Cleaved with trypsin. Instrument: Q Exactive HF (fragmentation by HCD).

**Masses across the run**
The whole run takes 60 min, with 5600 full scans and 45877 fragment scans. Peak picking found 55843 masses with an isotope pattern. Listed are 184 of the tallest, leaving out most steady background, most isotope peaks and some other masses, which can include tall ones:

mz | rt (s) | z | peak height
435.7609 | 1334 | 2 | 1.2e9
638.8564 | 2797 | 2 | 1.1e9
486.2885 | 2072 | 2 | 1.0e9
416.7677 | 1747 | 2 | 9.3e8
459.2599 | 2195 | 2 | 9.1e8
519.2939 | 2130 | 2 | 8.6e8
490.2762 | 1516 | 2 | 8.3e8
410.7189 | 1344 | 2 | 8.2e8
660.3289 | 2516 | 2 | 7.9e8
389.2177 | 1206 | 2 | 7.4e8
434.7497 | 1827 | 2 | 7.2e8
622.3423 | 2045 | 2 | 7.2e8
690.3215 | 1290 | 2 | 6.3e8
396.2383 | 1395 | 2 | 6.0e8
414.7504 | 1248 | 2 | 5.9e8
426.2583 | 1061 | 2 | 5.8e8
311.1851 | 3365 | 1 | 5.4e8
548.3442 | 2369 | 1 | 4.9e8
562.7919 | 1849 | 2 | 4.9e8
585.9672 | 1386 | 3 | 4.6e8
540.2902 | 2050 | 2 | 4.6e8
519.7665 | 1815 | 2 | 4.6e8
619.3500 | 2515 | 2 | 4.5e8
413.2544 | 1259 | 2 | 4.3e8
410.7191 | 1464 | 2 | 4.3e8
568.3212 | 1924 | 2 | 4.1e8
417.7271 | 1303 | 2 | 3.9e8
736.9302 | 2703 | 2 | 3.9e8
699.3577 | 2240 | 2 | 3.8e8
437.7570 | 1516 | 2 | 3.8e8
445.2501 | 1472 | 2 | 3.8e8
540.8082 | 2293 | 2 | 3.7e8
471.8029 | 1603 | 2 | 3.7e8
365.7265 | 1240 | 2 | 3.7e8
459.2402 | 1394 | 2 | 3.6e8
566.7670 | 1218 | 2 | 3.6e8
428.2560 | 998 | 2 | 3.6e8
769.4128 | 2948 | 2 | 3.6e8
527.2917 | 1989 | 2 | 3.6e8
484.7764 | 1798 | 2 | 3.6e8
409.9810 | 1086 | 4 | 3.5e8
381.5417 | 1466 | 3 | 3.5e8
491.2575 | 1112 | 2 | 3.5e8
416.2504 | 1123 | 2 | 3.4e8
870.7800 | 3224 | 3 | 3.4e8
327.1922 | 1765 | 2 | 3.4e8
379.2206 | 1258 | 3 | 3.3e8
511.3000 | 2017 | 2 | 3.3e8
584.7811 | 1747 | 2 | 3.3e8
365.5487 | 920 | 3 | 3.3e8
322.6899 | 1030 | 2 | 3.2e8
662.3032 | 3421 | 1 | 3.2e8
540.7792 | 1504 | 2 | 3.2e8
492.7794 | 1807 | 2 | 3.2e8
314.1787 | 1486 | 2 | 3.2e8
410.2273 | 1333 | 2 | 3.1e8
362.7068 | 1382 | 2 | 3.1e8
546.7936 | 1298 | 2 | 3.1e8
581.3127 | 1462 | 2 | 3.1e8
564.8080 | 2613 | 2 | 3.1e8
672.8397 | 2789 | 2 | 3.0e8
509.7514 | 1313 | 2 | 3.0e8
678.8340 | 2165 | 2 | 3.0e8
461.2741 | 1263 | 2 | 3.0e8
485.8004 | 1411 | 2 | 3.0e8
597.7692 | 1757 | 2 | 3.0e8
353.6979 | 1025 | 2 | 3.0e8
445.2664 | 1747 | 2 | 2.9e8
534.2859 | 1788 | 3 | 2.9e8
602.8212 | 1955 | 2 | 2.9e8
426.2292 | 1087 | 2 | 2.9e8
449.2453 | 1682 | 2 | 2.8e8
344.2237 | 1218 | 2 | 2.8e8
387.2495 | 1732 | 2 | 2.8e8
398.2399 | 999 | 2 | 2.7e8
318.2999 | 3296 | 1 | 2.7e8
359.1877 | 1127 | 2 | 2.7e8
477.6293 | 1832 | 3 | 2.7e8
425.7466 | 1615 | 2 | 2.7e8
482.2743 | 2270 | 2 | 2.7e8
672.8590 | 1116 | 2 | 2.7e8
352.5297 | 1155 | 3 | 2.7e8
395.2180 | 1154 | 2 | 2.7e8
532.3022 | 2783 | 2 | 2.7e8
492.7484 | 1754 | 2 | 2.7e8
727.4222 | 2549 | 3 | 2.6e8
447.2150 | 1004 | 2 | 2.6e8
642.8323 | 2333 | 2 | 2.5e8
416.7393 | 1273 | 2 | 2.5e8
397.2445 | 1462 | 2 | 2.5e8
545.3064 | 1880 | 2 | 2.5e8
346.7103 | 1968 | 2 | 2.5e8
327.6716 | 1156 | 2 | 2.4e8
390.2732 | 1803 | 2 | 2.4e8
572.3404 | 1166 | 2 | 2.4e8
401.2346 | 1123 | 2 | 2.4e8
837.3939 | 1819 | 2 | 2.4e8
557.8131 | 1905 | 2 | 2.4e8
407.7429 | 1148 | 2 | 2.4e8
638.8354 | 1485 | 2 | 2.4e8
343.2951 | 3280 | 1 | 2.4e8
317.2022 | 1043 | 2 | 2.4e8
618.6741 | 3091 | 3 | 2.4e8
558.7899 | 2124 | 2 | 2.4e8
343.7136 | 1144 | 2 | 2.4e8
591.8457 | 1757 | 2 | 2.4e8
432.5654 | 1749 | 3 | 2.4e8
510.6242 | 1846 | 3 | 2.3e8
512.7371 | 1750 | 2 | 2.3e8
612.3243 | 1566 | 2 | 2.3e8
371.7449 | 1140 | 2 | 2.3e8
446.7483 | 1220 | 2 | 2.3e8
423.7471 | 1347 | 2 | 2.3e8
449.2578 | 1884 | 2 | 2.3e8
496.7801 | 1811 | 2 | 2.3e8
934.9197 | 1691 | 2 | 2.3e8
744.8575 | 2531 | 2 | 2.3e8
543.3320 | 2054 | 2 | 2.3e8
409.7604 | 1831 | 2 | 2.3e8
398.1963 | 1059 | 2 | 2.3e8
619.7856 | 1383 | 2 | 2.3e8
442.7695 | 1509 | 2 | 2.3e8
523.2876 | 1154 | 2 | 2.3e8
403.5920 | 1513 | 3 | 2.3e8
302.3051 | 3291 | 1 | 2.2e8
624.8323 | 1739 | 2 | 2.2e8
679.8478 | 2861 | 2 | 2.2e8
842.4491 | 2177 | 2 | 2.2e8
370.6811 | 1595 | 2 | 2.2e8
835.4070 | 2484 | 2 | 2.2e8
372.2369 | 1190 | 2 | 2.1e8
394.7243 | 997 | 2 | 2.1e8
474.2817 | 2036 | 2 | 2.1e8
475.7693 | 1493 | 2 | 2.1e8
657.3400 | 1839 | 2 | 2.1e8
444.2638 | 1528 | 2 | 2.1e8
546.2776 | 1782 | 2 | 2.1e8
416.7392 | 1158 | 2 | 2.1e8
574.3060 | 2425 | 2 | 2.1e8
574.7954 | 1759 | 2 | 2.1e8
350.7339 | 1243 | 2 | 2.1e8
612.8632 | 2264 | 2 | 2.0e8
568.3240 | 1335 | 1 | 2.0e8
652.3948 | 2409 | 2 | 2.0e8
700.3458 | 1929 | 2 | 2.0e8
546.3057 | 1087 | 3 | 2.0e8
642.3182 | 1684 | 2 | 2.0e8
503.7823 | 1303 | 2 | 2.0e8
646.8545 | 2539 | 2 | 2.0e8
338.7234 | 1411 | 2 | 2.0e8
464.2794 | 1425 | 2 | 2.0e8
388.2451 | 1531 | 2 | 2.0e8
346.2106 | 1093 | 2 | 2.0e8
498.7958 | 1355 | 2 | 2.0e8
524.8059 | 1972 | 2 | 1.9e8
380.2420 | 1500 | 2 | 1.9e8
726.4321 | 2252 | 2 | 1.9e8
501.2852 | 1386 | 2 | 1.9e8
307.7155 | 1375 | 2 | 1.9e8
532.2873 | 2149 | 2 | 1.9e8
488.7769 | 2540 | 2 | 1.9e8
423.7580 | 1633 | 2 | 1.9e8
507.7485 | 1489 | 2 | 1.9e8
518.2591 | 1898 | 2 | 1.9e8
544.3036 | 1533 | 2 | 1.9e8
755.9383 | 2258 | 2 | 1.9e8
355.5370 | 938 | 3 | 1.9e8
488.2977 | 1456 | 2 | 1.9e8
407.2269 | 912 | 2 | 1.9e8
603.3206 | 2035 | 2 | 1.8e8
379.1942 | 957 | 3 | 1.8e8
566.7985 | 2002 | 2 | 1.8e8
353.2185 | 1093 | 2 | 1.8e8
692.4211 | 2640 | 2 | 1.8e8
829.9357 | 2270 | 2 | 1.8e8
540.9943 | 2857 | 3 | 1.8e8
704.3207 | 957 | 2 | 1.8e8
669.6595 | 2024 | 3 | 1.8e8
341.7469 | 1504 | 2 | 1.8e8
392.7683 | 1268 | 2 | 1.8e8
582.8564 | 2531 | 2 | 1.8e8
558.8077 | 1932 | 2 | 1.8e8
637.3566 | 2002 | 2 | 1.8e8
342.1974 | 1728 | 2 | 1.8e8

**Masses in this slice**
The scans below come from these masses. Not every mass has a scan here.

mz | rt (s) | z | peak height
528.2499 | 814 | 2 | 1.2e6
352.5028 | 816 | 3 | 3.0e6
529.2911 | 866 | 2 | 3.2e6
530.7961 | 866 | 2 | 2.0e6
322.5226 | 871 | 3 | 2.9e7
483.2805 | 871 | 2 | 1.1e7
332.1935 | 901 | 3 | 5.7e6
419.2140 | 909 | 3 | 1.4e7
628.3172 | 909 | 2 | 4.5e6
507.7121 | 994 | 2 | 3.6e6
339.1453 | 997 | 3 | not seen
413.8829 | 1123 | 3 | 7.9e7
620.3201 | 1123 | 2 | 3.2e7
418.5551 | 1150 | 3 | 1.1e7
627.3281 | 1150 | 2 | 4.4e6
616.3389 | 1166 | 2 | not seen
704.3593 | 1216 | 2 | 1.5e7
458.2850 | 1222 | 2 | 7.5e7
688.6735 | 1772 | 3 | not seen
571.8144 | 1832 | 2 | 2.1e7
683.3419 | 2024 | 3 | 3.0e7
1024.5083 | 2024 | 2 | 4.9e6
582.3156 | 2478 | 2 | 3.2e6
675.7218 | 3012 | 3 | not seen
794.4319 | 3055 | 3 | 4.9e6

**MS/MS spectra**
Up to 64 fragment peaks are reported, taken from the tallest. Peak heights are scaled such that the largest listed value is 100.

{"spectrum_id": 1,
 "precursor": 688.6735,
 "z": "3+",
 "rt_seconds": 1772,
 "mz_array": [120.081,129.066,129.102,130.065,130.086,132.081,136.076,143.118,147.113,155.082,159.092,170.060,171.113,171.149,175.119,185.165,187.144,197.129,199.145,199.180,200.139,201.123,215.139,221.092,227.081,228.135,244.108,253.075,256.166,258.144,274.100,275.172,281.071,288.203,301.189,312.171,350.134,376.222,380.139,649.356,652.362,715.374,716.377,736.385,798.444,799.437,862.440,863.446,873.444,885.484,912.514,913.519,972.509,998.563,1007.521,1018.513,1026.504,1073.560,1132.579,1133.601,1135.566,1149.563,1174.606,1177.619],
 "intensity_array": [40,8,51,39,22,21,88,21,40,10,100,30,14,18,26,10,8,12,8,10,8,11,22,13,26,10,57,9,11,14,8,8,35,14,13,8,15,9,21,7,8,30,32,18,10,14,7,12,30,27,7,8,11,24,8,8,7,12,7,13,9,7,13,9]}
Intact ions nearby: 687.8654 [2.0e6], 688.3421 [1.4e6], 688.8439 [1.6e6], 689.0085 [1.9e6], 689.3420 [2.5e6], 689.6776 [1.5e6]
Putative peptide: WGITDGLM[Oxidation]TTVHSTTATQK
Match confidence: firm
Peaks accounted for: {"y1": 147.11, "y2": 275.17, "y3": 376.22, "y6": 649.36, "y7": 736.39, "y8": 873.44, "y9": 972.51, "y10": 1073.56, "y11": 1174.61, "b2": 244.11, "y1-H2O": 129.10, "y1-NH3": 130.09, "y2-NH3": 258.14, "Imm-W": 159.09}

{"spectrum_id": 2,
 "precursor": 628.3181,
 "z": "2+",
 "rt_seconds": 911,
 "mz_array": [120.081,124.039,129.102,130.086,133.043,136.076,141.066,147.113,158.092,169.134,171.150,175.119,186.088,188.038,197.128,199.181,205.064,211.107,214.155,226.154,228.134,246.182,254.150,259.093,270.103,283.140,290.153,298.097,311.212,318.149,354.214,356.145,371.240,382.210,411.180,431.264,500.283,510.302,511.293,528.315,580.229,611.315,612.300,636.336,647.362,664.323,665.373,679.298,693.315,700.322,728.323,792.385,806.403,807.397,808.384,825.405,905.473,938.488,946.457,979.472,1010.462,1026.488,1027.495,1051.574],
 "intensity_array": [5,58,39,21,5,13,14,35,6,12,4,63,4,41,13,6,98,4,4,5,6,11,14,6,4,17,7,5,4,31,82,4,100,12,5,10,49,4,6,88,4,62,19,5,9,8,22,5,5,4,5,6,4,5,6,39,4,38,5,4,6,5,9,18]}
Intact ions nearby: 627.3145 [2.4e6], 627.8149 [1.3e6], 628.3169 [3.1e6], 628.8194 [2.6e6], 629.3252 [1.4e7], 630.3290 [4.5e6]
Putative peptide: GM[Oxidation]ILC[Carbamidomethyl]HPGQVK
Match confidence: firm
Peaks accounted for: {"y1": 147.11, "y2": 246.18, "y4": 431.26, "y5": 528.32, "y6": 665.37, "y7": 825.41, "y8": 938.49, "y9": 1051.57, "b2": 205.06, "b3": 318.15, "b6": 728.32, "b9": 1010.46, "y1-H2O": 129.10, "y1-NH3": 130.09, "y5-NH3": 511.29, "y7-NH3": 808.38, "b2-CH4SO": 141.07, "b3-CH4SO": 254.15, "b6-CH4SO": 664.32, "b9-CH4SO": 946.46, "a3": 290.15, "PGQ internal": 283.14, "PGQV internal": 382.21, "LC[Carbamidomethyl]H internal": 411.18, "Imm-C(cam)": 133.04}

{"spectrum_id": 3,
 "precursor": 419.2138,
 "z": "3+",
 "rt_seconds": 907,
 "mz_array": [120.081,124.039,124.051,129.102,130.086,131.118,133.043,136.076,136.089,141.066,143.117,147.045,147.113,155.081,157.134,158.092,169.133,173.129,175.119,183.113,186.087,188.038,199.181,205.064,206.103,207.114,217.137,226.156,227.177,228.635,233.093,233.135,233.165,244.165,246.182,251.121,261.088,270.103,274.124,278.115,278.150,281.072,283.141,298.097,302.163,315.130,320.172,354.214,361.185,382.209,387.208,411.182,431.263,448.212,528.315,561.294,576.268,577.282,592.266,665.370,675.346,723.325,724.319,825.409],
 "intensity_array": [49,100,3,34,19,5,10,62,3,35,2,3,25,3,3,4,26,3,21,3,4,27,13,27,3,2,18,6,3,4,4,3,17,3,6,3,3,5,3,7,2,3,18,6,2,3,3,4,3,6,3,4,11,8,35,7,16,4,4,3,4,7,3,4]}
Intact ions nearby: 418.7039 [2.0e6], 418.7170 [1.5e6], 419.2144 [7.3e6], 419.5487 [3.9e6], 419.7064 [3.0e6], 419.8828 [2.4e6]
Same neutral mass as scan 2, at another charge and at about the same time. Shared peaks include that scan's b2, y1, y2, y4, y5, y6 and y7.
Putative peptide: GM[Oxidation]ILC[Carbamidomethyl]HPGQVK
Match confidence: firm
Peaks accounted for: {"y1": 147.11, "y2": 246.18, "y4": 431.26, "y5": 528.32, "y6": 665.37, "y7": 825.41, "b2": 205.06, "y1-H2O": 129.10, "y1-NH3": 130.09, "b2-CH4SO": 141.07, "Imm-C(cam)": 133.04}

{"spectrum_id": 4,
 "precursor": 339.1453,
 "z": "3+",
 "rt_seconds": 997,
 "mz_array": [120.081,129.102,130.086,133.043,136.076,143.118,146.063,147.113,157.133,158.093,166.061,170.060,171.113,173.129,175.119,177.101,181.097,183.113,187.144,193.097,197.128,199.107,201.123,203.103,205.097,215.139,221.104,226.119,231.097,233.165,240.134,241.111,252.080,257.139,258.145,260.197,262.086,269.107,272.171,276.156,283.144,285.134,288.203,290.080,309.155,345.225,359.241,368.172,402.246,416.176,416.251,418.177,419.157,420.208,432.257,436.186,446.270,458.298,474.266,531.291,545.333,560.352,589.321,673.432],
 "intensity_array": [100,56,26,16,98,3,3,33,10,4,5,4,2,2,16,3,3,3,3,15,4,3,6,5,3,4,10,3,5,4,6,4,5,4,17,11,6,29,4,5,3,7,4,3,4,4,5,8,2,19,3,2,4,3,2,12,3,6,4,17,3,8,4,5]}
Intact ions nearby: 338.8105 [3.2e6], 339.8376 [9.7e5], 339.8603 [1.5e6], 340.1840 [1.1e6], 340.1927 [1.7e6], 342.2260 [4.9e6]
Putative peptide: MHFYC[Carbamidomethyl]EK at M+1
Match confidence: firm
Peaks accounted for: {"y1": 147.11, "y2": 276.16, "y3": 436.19, "b2": 269.11, "b3": 416.18, "y1-H2O": 129.10, "y1-NH3": 130.09, "y2-H2O": 258.15, "y3-H2O": 418.18, "y3-NH3": 419.16, "a2": 241.11, "HF-CO internal": 257.14, "C[Carbamidomethyl]E-CO internal": 262.09, "HF internal": 285.13, "C[Carbamidomethyl]E internal": 290.08, "Imm-F": 120.08, "Imm-C(cam)": 133.04, "Imm-Y": 136.08}

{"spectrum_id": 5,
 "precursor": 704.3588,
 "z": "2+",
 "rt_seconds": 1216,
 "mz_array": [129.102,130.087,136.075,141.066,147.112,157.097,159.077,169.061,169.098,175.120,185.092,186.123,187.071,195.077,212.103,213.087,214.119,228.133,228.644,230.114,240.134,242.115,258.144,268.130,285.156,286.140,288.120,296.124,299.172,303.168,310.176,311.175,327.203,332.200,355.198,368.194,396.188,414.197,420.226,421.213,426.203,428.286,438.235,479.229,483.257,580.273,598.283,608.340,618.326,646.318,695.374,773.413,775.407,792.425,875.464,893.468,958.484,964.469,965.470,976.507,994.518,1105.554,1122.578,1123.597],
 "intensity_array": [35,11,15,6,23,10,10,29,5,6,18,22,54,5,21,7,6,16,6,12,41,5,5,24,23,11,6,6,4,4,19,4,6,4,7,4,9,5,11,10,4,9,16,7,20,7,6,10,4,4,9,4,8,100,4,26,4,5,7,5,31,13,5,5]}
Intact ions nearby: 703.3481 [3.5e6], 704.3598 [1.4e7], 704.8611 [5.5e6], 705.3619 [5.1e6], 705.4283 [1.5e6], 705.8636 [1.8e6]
Putative peptide: EGVQTTPSGLQYK
Match confidence: firm
Peaks accounted for: {"y1": 147.11, "y2": 310.18, "y3": 438.24, "y5": 608.34, "y6": 695.37, "y7": 792.43, "y8": 893.47, "y9": 994.52, "y10": 1122.58, "b2": 187.07, "b3": 286.14, "b4": 414.20, "y1-H2O": 129.10, "y1-NH3": 130.09, "y3-H2O": 420.23, "y8-H2O": 875.46, "y9-H2O": 976.51, "y10-NH3": 1105.55, "b2-H2O": 169.06, "b3-H2O": 268.13, "b4-H2O": 396.19, "b6-H2O": 598.28, "a2": 159.08, "a3": 258.14, "GV internal": 157.10, "PS internal": 185.09, "QT-H2O internal": 212.10, "VQ internal": 228.13, "QT internal": 230.11, "PSG internal": 242.12, "GVQ internal": 285.16, "GLQ internal": 299.17, "PSGL internal": 355.20, "PSGLQ internal": 483.26, "PSGLQY internal": 646.32, "Imm-Y": 136.08}

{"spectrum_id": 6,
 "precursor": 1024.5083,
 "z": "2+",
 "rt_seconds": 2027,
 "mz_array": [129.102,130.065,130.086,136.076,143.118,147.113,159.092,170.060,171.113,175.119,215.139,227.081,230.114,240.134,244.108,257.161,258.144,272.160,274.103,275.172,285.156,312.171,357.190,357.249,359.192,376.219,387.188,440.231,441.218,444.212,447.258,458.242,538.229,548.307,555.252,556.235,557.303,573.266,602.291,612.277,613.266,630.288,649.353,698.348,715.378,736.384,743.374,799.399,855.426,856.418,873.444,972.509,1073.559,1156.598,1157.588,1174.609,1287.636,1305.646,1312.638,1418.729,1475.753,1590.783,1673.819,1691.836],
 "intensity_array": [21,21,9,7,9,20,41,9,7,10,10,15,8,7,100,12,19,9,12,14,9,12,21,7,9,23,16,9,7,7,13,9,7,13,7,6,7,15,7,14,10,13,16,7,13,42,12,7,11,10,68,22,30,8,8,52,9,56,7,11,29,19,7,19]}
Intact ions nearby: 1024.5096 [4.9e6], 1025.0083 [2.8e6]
Compared with scan 1, this peptide measures about 16.00 Da lighter. Shared peaks include that scan's y2, y3, y6, y7, y8, y9, y10 and y11.
Putative peptide: WGITDGLMTTVHSTTATQK
Match confidence: firm
Peaks accounted for: {"y1": 147.11, "y2": 275.17, "y3": 376.22, "y4": 447.26, "y5": 548.31, "y6": 649.35, "y7": 736.38, "y8": 873.44, "y9": 972.51, "y10": 1073.56, "y11": 1174.61, "y12": 1305.65, "y13": 1418.73, "y14": 1475.75, "y15": 1590.78, "y16": 1691.84, "b2": 244.11, "b3": 357.19, "b4": 458.24, "b5": 573.27, "b6": 630.29, "b7": 743.37, "b12": 1312.64, "y1-H2O": 129.10, "y1-NH3": 130.09, "y2-H2O": 257.16, "y2-NH3": 258.14, "y3-NH3": 359.19, "y8-H2O": 855.43, "y11-H2O": 1156.60, "y12-H2O": 1287.64, "y16-H2O": 1673.82, "b4-H2O": 440.23, "b5-H2O": 555.25, "b6-H2O": 612.28, "a6": 602.29, "a7": 715.38, "GI-CO internal": 143.12, "GI internal": 171.11, "IT internal": 215.14, "TQ internal": 230.11, "GIT internal": 272.16, "TDG internal": 274.10, "GITD internal": 387.19, "Imm-W": 159.09}

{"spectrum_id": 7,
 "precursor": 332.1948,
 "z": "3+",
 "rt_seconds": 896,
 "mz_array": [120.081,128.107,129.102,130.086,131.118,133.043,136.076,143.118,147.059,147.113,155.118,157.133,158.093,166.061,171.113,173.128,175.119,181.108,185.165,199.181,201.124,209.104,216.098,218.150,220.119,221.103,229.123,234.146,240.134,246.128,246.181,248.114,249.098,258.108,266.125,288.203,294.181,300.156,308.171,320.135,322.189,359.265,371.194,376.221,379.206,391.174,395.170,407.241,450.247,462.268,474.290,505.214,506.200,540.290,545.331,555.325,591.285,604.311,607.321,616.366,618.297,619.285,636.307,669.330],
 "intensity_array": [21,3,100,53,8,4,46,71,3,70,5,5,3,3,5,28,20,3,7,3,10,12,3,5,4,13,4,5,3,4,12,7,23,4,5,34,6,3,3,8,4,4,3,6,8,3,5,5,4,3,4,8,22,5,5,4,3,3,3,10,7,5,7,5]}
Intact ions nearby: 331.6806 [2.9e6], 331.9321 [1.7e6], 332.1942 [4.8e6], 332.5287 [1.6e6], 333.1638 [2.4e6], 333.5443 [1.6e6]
Putative peptide: LQHAADLVK
Match confidence: firm
Peaks accounted for: {"y1": 147.11, "y2": 246.18, "y3": 359.27, "y4": 474.29, "y5": 545.33, "y6": 616.37, "b3": 379.21, "b4": 450.25, "b6": 636.31, "y1-H2O": 129.10, "y1-NH3": 130.09, "b6-H2O": 618.30, "b6-NH3": 619.29, "AAD internal": 258.11, "ADL internal": 300.16, "AADL internal": 371.19, "HAAD internal": 395.17}

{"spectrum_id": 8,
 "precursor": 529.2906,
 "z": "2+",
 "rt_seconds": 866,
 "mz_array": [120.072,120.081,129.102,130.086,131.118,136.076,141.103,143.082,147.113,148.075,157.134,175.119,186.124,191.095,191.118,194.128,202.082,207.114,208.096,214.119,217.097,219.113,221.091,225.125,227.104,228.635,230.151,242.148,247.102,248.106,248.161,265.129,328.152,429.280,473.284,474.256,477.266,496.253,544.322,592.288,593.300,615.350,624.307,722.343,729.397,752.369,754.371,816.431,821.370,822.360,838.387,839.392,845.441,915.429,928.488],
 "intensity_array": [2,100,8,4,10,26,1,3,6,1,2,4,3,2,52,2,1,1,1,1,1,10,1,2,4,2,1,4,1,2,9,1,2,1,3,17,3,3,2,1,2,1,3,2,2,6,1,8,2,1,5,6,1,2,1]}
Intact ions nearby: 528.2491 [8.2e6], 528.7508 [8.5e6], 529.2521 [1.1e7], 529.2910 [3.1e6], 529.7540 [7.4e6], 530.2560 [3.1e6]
Putative peptide: LQSNAAGQLR
Match confidence: good
Peaks accounted for: {"y1": 175.12, "y4": 473.28, "y5": 544.32, "y6": 615.35, "y7": 729.40, "y8": 816.43, "b2": 242.15, "b2-NH3": 225.13, "b5-H2O": 496.25, "b7-H2O": 624.31, "b8-H2O": 752.37}

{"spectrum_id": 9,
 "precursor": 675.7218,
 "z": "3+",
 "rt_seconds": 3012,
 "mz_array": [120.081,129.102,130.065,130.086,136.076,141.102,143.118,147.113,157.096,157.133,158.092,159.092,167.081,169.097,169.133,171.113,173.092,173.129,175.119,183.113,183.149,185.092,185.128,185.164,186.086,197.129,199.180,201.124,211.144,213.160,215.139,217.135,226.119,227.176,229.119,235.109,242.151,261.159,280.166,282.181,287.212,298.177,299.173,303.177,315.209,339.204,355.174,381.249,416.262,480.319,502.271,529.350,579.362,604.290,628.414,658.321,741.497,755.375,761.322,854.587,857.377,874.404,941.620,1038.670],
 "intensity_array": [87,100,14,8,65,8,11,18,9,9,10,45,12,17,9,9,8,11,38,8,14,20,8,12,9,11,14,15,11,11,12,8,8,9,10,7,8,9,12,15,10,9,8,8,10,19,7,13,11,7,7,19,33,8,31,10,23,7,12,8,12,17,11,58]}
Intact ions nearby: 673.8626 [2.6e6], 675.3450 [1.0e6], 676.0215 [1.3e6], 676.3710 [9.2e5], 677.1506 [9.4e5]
Putative peptide: FGAQNENLLPSILVLLQR
Match confidence: firm
Peaks accounted for: {"y1": 175.12, "y2": 303.18, "y3": 416.26, "y4": 529.35, "y5": 628.41, "y6": 741.50, "y7": 854.59, "y8": 941.62, "y9": 1038.67, "b7": 761.32, "b8": 874.40, "y1-NH3": 158.09, "b8-NH3": 857.38, "LPS-H2O internal": 280.17, "LPS internal": 298.18, "Imm-F": 120.08}

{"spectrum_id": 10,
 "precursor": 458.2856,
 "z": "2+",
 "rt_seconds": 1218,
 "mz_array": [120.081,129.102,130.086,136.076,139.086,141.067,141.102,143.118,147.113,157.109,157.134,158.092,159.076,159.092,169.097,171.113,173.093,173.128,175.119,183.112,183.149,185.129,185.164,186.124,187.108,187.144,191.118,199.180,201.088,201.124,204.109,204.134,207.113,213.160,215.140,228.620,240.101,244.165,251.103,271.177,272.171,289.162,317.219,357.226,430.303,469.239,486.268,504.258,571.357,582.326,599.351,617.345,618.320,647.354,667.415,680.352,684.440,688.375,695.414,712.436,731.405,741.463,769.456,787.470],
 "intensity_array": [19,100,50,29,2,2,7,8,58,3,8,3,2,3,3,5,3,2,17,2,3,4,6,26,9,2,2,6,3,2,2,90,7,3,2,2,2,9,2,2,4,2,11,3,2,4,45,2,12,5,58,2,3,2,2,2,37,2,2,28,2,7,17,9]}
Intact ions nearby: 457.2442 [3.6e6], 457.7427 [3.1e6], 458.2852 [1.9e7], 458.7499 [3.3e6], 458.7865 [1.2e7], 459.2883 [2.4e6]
Putative peptide: RLSELLGK
Match confidence: firm
Peaks accounted for: {"y1": 147.11, "y2": 204.13, "y3": 317.22, "y4": 430.30, "b3": 357.23, "b4": 486.27, "b5": 599.35, "b6": 712.44, "b7": 769.46, "y1-H2O": 129.10, "y1-NH3": 130.09, "y2-H2O": 186.12, "y2-NH3": 187.11, "b4-NH3": 469.24, "b5-NH3": 582.33, "b6-NH3": 695.41, "a5": 571.36, "a6": 684.44, "a7": 741.46, "LG-CO internal": 143.12, "LG internal": 171.11, "LS-CO internal": 173.13, "LS-H2O internal": 183.11, "LS internal": 201.12}

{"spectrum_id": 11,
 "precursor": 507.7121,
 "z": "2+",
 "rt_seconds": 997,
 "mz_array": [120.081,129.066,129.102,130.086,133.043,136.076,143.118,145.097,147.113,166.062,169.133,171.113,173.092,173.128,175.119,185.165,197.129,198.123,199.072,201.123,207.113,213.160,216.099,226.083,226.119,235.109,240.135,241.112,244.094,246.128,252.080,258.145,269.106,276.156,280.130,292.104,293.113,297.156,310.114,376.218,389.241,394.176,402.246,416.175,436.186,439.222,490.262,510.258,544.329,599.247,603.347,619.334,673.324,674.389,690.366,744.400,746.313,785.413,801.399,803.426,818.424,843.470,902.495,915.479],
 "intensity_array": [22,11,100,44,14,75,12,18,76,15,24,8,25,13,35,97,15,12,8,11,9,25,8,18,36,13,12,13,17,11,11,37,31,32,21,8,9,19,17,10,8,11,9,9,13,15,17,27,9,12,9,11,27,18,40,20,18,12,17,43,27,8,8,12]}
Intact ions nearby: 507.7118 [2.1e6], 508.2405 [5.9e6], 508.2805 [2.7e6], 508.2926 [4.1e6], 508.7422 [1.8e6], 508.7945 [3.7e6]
Putative peptide: MHFYC[Carbamidomethyl]EK
Match confidence: firm
Peaks accounted for: {"y1": 147.11, "y2": 276.16, "y3": 436.19, "y4": 599.25, "y5": 746.31, "b2": 269.11, "b3": 416.18, "y1-H2O": 129.10, "y1-NH3": 130.09, "y2-H2O": 258.15, "a2": 241.11, "Imm-F": 120.08, "Imm-C(cam)": 133.04, "Imm-Y": 136.08}
Apparently also in the isolation window: LVEAINTQK, charge 2, m/z 508.29; its peaks: b2 213.16, y3 376.22, y4 490.26, y5 603.35, y7 803.43, y8 902.50

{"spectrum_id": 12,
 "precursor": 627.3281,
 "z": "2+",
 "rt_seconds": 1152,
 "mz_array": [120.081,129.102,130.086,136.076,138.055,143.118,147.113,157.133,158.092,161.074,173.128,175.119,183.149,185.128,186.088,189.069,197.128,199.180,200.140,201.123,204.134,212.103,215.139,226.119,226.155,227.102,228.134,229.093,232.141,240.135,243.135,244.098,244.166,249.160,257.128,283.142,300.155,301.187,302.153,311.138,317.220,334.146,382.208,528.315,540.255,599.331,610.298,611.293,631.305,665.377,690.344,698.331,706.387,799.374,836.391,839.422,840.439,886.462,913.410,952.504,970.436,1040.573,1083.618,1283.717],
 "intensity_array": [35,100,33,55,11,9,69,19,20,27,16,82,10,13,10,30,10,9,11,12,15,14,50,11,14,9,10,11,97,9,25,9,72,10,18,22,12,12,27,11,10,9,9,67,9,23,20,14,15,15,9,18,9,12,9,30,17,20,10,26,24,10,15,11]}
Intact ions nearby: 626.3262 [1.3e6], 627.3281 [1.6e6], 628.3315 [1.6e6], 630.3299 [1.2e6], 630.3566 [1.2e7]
Against scan 3, this peptide measures about 1.98 Da lighter. Shared peaks include that scan's y1, y5 and y6.
Putative peptide: GMILC[Propionamide]HPGQVK
Match confidence: good
Peaks accounted for: {"y1": 147.11, "y5": 528.32, "y6": 665.38, "y7": 839.42, "y8": 952.50, "b2": 189.07, "b3": 302.15, "y1-H2O": 129.10, "y1-NH3": 130.09, "a2": 161.07, "PGQ internal": 283.14, "PGQV internal": 382.21}

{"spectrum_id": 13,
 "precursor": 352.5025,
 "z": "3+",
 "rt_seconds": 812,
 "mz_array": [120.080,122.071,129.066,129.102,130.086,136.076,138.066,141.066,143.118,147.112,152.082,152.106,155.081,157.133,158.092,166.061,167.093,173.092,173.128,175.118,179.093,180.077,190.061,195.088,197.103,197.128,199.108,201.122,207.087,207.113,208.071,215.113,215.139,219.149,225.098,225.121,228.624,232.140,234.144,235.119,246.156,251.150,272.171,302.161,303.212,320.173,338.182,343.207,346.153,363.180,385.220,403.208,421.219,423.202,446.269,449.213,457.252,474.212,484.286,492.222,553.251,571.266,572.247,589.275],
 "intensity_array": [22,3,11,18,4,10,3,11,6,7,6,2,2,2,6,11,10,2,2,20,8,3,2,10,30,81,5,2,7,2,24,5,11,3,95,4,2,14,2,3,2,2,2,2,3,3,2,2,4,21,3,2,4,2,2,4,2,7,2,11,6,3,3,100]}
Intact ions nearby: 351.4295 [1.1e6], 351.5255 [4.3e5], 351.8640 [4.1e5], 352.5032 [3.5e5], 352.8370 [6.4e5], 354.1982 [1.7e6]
Putative peptide: ELSHPEMGR
Match confidence: firm
Peaks accounted for: {"y1": 175.12, "y2": 232.14, "y3": 363.18, "y4": 492.22, "y5": 589.28, "y1-NH3": 158.09, "y2-NH3": 215.11, "y3-NH3": 346.15, "y4-H2O": 474.21, "y5-H2O": 571.27, "y5-NH3": 572.25, "b2-H2O": 225.12, "b4-H2O": 449.21, "a2": 215.14, "LSH-H2O internal": 320.17, "LSH internal": 338.18}

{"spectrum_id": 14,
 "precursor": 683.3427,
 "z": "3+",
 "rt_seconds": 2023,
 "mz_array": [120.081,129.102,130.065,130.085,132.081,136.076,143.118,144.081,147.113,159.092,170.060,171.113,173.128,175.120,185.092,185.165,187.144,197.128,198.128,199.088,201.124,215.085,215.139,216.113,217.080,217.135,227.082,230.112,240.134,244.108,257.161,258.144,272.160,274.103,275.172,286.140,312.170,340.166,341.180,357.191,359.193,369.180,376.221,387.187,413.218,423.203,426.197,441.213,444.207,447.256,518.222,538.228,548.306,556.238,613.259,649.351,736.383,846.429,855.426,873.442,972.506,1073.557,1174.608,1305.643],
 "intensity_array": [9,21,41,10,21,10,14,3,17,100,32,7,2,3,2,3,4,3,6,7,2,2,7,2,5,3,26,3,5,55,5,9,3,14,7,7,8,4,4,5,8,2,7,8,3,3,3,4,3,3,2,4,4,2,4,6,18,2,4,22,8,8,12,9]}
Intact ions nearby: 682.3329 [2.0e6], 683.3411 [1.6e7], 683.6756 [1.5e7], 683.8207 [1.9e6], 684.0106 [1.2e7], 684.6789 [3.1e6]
Same neutral mass as scan 6, at another charge and at about the same time. Shared peaks include scan 6's y5, y6, y7, y8, y9, y10, y11 and y12.
Putative peptide: WGITDGLMTTVHSTTATQK
Match confidence: firm
Peaks accounted for: {"y1": 147.11, "y2": 275.17, "y3": 376.22, "y4": 447.26, "y5": 548.31, "y6": 649.35, "y7": 736.38, "y8": 873.44, "y9": 972.51, "y10": 1073.56, "y11": 1174.61, "y12": 1305.64, "b2": 244.11, "b3": 357.19, "y1-H2O": 129.10, "y1-NH3": 130.09, "y2-H2O": 257.16, "y2-NH3": 258.14, "y3-NH3": 359.19, "y8-H2O": 855.43, "a2": 216.11, "GI-CO internal": 143.12, "GI internal": 171.11, "TV-CO internal": 173.13, "IT-CO internal": 187.14, "IT-H2O internal": 197.13, "TV internal": 201.12, "IT internal": 215.14, "TD internal": 217.08, "TQ internal": 230.11, "GIT internal": 272.16, "TDG internal": 274.10, "DGL internal": 286.14, "GITD internal": 387.19, "Imm-W": 159.09}

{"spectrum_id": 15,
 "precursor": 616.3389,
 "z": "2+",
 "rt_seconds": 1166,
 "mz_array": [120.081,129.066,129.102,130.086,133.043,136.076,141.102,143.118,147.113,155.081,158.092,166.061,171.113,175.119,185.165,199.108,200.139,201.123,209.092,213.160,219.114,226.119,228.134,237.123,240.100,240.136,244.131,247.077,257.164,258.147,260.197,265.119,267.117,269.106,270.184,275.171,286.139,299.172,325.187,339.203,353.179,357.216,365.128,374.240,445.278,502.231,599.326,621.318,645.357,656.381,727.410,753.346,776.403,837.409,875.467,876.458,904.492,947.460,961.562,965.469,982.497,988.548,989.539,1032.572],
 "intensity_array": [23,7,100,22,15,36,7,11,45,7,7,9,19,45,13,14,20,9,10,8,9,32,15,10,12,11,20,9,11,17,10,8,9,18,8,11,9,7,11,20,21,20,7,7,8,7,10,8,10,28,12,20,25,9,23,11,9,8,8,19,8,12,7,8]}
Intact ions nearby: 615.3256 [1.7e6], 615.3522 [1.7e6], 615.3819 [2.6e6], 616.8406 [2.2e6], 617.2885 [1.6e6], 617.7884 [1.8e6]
Putative peptide: DKLVMAEAVQK
Match confidence: firm
Peaks accounted for: {"y1": 147.11, "y2": 275.17, "y3": 374.24, "y4": 445.28, "y6": 645.36, "y7": 776.40, "y8": 875.47, "y9": 988.55, "b2": 244.13, "b3": 357.22, "y1-H2O": 129.10, "y1-NH3": 130.09, "y2-H2O": 257.16, "y2-NH3": 258.15, "b2-H2O": 226.12, "b3-H2O": 339.20, "AVQ internal": 299.17}

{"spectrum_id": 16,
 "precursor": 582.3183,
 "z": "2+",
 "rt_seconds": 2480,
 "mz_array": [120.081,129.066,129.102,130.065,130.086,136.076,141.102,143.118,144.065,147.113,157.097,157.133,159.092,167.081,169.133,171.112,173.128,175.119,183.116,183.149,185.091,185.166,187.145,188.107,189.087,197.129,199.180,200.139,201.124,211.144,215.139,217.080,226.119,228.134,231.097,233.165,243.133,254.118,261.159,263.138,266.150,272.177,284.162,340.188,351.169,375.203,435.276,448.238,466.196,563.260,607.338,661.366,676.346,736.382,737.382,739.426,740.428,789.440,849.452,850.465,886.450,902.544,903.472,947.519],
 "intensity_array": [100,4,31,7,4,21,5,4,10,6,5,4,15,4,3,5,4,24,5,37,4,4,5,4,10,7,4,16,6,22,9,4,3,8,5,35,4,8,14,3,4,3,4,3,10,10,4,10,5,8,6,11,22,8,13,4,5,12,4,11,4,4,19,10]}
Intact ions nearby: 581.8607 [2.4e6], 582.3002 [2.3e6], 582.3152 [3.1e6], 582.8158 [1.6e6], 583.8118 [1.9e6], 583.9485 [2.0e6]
Putative peptide: FLNILDC[Carbamidomethyl]IR
Match confidence: firm
Peaks accounted for: {"y1": 175.12, "y3": 448.24, "y4": 563.26, "y5": 676.35, "y7": 903.47, "b2": 261.16, "b3": 375.20, "y7-NH3": 886.45, "a2": 233.17, "Imm-F": 120.08}

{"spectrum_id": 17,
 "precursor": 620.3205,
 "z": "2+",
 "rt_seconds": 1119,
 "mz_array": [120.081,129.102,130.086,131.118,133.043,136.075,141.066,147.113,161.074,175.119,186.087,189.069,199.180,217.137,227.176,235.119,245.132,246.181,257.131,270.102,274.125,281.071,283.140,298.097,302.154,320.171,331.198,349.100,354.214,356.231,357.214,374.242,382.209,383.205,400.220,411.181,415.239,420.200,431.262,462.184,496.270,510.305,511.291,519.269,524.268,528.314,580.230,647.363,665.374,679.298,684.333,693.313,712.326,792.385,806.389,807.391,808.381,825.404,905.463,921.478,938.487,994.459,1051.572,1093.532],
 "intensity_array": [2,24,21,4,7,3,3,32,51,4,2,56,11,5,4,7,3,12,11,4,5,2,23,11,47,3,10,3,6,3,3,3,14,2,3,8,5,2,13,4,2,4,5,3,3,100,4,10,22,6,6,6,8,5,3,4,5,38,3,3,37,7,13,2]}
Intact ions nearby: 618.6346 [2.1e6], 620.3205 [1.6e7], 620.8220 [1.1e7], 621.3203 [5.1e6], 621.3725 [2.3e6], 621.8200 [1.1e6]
Against scan 12, this peptide measures about 14.02 Da lighter. Shared peaks include scan 12's b2, b3, y1, y5 and y6. Moved by the same mass: that scan's y7 to 825.40, y8 to 938.49.
Putative peptide: GMILC[Carbamidomethyl]HPGQVK
Match confidence: firm
Peaks accounted for: {"y1": 147.11, "y2": 246.18, "y3": 374.24, "y4": 431.26, "y5": 528.31, "y6": 665.37, "y7": 825.40, "y8": 938.49, "y9": 1051.57, "b2": 189.07, "b3": 302.15, "b4": 415.24, "b6": 712.33, "b9": 994.46, "b10": 1093.53, "y1-H2O": 129.10, "y1-NH3": 130.09, "y3-H2O": 356.23, "y3-NH3": 357.21, "y5-NH3": 511.29, "y7-NH3": 808.38, "a2": 161.07, "a6": 684.33, "GQ internal": 186.09, "IL-CO internal": 199.18, "MI-CO internal": 217.14, "IL internal": 227.18, "HP internal": 235.12, "MI internal": 245.13, "C[Carbamidomethyl]H-CO internal": 270.10, "PGQ internal": 283.14, "C[Carbamidomethyl]H internal": 298.10, "PGQV internal": 382.21, "LC[Carbamidomethyl]H internal": 411.18, "HPGQ internal": 420.20, "ILC[Carbamidomethyl]H internal": 524.27, "Imm-C(cam)": 133.04}

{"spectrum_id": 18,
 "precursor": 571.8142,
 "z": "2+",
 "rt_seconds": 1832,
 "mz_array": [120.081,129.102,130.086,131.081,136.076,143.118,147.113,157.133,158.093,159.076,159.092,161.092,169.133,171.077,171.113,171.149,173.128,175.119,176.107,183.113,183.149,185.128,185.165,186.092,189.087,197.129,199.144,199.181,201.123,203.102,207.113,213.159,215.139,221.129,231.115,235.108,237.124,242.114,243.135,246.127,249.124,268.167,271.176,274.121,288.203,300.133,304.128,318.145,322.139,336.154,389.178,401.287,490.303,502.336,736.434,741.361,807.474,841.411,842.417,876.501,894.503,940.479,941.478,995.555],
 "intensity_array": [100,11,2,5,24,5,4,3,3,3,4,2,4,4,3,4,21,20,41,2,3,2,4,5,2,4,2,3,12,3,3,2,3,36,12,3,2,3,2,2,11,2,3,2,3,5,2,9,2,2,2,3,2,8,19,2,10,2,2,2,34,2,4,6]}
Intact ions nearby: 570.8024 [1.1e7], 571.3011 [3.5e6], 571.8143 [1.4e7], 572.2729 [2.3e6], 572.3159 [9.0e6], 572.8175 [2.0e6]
Putative peptide: FTSAYATLIR
Match confidence: firm
Peaks accounted for: {"y1": 175.12, "y2": 288.20, "y3": 401.29, "y4": 502.34, "y6": 736.43, "y7": 807.47, "y8": 894.50, "y9": 995.56, "b2": 249.12, "b3": 336.15, "y1-NH3": 158.09, "y2-NH3": 271.18, "y8-H2O": 876.50, "b2-H2O": 231.12, "b3-H2O": 318.15, "b4-H2O": 389.18, "a2": 221.13, "SA-CO internal": 131.08, "SA internal": 159.08, "TS-CO internal": 161.09, "TS-H2O internal": 171.08, "TS internal": 189.09, "TL-H2O internal": 197.13, "AY-CO internal": 207.11, "TL internal": 215.14, "AY internal": 235.11, "SAY-H2O internal": 304.13, "SAY internal": 322.14, "Imm-F": 120.08, "Imm-Y": 136.08}

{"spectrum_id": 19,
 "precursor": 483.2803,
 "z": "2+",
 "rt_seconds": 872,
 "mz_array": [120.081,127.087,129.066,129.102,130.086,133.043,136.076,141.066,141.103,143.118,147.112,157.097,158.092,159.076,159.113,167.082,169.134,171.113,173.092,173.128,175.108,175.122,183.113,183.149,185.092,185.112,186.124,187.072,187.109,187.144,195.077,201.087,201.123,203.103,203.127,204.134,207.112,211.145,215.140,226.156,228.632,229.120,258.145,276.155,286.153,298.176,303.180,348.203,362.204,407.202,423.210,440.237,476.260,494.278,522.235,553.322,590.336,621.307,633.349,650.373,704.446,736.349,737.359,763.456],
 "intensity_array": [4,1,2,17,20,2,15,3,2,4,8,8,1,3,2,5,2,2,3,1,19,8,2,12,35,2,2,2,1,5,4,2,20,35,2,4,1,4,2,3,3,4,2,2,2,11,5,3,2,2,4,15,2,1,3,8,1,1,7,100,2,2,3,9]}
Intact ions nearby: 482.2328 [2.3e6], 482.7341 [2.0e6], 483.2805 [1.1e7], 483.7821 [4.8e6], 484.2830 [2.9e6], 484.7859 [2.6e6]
Putative peptide: TTIPLHQR
Match confidence: firm
Peaks accounted for: {"y1": 175.12, "y2": 303.18, "y3": 440.24, "y4": 553.32, "y5": 650.37, "y6": 763.46, "b2": 203.10, "y1-NH3": 158.09, "y2-NH3": 286.15, "y3-NH3": 423.21, "y5-NH3": 633.35, "b2-H2O": 185.09, "b3-H2O": 298.18, "a2": 175.11, "IP-CO internal": 183.15, "TI-CO internal": 187.14, "IP internal": 211.15, "TI internal": 215.14, "PLH internal": 348.20, "PLHQ internal": 476.26}

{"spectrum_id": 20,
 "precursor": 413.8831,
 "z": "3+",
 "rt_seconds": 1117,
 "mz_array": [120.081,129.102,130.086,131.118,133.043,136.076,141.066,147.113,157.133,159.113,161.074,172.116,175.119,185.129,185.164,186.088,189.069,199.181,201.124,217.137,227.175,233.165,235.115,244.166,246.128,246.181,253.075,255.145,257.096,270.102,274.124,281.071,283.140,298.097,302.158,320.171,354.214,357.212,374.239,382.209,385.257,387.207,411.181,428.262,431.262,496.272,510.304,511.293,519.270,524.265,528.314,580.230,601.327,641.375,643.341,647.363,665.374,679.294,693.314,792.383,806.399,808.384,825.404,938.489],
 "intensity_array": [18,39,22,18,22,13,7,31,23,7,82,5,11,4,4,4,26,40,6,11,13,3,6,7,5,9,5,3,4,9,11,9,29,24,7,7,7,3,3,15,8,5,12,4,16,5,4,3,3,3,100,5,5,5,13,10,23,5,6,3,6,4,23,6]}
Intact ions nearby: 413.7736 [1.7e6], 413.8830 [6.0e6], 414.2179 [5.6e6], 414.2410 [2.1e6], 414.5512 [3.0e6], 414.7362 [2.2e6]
Same neutral mass as scan 17, in a different charge state and at about the same time. The peaks in common include scan 17's y1, y2, y3, y4, y5, y6, y7 and y8.
Putative peptide: GMILC[Carbamidomethyl]HPGQVK
Match confidence: firm
Peaks accounted for: {"y1": 147.11, "y2": 246.18, "y3": 374.24, "y4": 431.26, "y5": 528.31, "y6": 665.37, "y7": 825.40, "y8": 938.49, "b2": 189.07, "y1-H2O": 129.10, "y1-NH3": 130.09, "y3-NH3": 357.21, "y5-NH3": 511.29, "y7-NH3": 808.38, "a2": 161.07, "GQ internal": 186.09, "IL-CO internal": 199.18, "IL internal": 227.18, "LC[Carbamidomethyl]-CO internal": 246.13, "C[Carbamidomethyl]H-CO internal": 270.10, "LC[Carbamidomethyl] internal": 274.12, "PGQ internal": 283.14, "C[Carbamidomethyl]H internal": 298.10, "PGQV internal": 382.21, "ILC[Carbamidomethyl] internal": 387.21, "LC[Carbamidomethyl]H internal": 411.18, "ILC[Carbamidomethyl]H internal": 524.27, "Imm-C(cam)": 133.04}

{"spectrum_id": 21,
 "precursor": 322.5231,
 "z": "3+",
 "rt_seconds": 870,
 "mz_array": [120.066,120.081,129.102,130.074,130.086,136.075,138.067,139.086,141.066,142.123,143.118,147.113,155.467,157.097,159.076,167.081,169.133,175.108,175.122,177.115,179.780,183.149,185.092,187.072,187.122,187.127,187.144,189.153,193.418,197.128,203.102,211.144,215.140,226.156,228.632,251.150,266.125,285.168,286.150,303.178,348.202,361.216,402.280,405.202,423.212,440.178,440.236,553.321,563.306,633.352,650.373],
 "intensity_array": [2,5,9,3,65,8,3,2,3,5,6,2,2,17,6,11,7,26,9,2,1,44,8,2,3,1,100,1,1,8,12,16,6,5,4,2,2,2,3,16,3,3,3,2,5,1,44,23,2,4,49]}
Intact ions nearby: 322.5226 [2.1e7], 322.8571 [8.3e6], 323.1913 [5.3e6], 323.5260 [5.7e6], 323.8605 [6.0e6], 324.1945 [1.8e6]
The same neutral mass as scan 19, at another charge and at about the same time. The peaks in common include that scan's b2, y1, y2, y3, y4 and y5.
Putative peptide: TTIPLHQR
Match confidence: firm
Peaks accounted for: {"y1": 175.12, "y2": 303.18, "y3": 440.24, "y4": 553.32, "y5": 650.37, "b2": 203.10, "y2-H2O": 285.17, "y2-NH3": 286.15, "y3-NH3": 423.21, "y5-NH3": 633.35, "b2-H2O": 185.09, "a2": 175.11, "PLH internal": 348.20}

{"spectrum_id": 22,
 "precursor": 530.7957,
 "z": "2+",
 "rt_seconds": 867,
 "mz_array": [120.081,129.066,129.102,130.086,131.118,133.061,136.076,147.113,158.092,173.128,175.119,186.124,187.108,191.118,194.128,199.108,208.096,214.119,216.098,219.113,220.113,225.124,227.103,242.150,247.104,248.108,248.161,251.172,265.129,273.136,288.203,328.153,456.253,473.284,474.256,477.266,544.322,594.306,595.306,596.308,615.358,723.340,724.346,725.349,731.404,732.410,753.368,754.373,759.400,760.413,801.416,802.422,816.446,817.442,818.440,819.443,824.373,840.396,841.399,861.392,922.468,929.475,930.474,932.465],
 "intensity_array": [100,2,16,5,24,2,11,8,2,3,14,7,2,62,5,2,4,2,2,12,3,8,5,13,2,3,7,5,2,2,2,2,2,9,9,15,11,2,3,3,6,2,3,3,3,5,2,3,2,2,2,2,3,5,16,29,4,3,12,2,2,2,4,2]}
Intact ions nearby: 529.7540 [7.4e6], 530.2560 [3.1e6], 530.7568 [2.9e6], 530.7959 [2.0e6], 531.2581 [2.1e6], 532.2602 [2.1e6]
Putative peptide: LQSNAAGQLR at M+3
Match confidence: good
Peaks accounted for: {"y1": 175.12, "y2": 288.20, "y4": 473.28, "y5": 544.32, "y6": 615.36, "b2": 242.15, "y1-NH3": 158.09, "y4-NH3": 456.25, "b2-NH3": 225.12}

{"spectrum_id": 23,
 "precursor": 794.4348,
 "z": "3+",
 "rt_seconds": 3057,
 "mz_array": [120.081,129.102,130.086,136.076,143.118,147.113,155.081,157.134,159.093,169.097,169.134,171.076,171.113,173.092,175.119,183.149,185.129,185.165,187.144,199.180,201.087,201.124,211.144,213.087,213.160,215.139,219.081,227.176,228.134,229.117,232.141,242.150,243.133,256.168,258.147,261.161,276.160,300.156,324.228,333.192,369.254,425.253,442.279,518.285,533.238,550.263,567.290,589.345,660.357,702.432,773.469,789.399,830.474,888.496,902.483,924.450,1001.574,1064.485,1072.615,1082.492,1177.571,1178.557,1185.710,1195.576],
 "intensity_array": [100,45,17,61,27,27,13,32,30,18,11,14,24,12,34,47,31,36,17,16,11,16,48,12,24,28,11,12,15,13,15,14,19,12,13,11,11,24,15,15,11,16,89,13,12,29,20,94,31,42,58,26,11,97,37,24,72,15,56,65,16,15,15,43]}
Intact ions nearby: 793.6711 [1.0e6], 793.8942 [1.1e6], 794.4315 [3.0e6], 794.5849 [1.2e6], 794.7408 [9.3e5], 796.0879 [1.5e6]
Putative peptide: LVPLLLEDGGEATAVLEAALEEK at M+1
Match confidence: good
Peaks accounted for: {"y1": 147.11, "y4": 518.29, "y6": 660.36, "y7": 789.40, "y8": 902.48, "b2": 213.16, "y1-H2O": 129.10, "y1-NH3": 130.09, "y2-H2O": 258.15, "a2": 185.17}

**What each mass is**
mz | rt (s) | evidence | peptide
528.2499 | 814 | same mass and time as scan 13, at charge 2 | ELSHPEMGR
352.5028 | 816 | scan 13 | ELSHPEMGR
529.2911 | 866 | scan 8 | LQSNAAGQLR
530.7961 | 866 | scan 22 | LQSNAAGQLR at M+3
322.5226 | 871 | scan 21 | TTIPLHQR
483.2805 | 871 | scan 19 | TTIPLHQR
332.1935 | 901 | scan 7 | LQHAADLVK
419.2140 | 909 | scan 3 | GM[Oxidation]ILC[Carbamidomethyl]HPGQVK
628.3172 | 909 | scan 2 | GM[Oxidation]ILC[Carbamidomethyl]HPGQVK
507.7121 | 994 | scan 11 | MHFYC[Carbamidomethyl]EK
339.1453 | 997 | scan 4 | MHFYC[Carbamidomethyl]EK at M+1
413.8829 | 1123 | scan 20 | GMILC[Carbamidomethyl]HPGQVK
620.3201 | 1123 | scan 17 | GMILC[Carbamidomethyl]HPGQVK
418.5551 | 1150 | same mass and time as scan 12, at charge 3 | GMILC[Propionamide]HPGQVK
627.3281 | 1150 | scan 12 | GMILC[Propionamide]HPGQVK
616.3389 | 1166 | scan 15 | DKLVMAEAVQK
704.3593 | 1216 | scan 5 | EGVQTTPSGLQYK
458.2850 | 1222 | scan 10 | RLSELLGK
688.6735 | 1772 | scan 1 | WGITDGLM[Oxidation]TTVHSTTATQK
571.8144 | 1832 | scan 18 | FTSAYATLIR
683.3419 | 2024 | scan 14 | WGITDGLMTTVHSTTATQK
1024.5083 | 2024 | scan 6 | WGITDGLMTTVHSTTATQK
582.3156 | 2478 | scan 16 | FLNILDC[Carbamidomethyl]IR
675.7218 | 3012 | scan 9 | FGAQNENLLPSILVLLQR
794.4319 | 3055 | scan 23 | LVPLLLEDGGEATAVLEAALEEK at M+1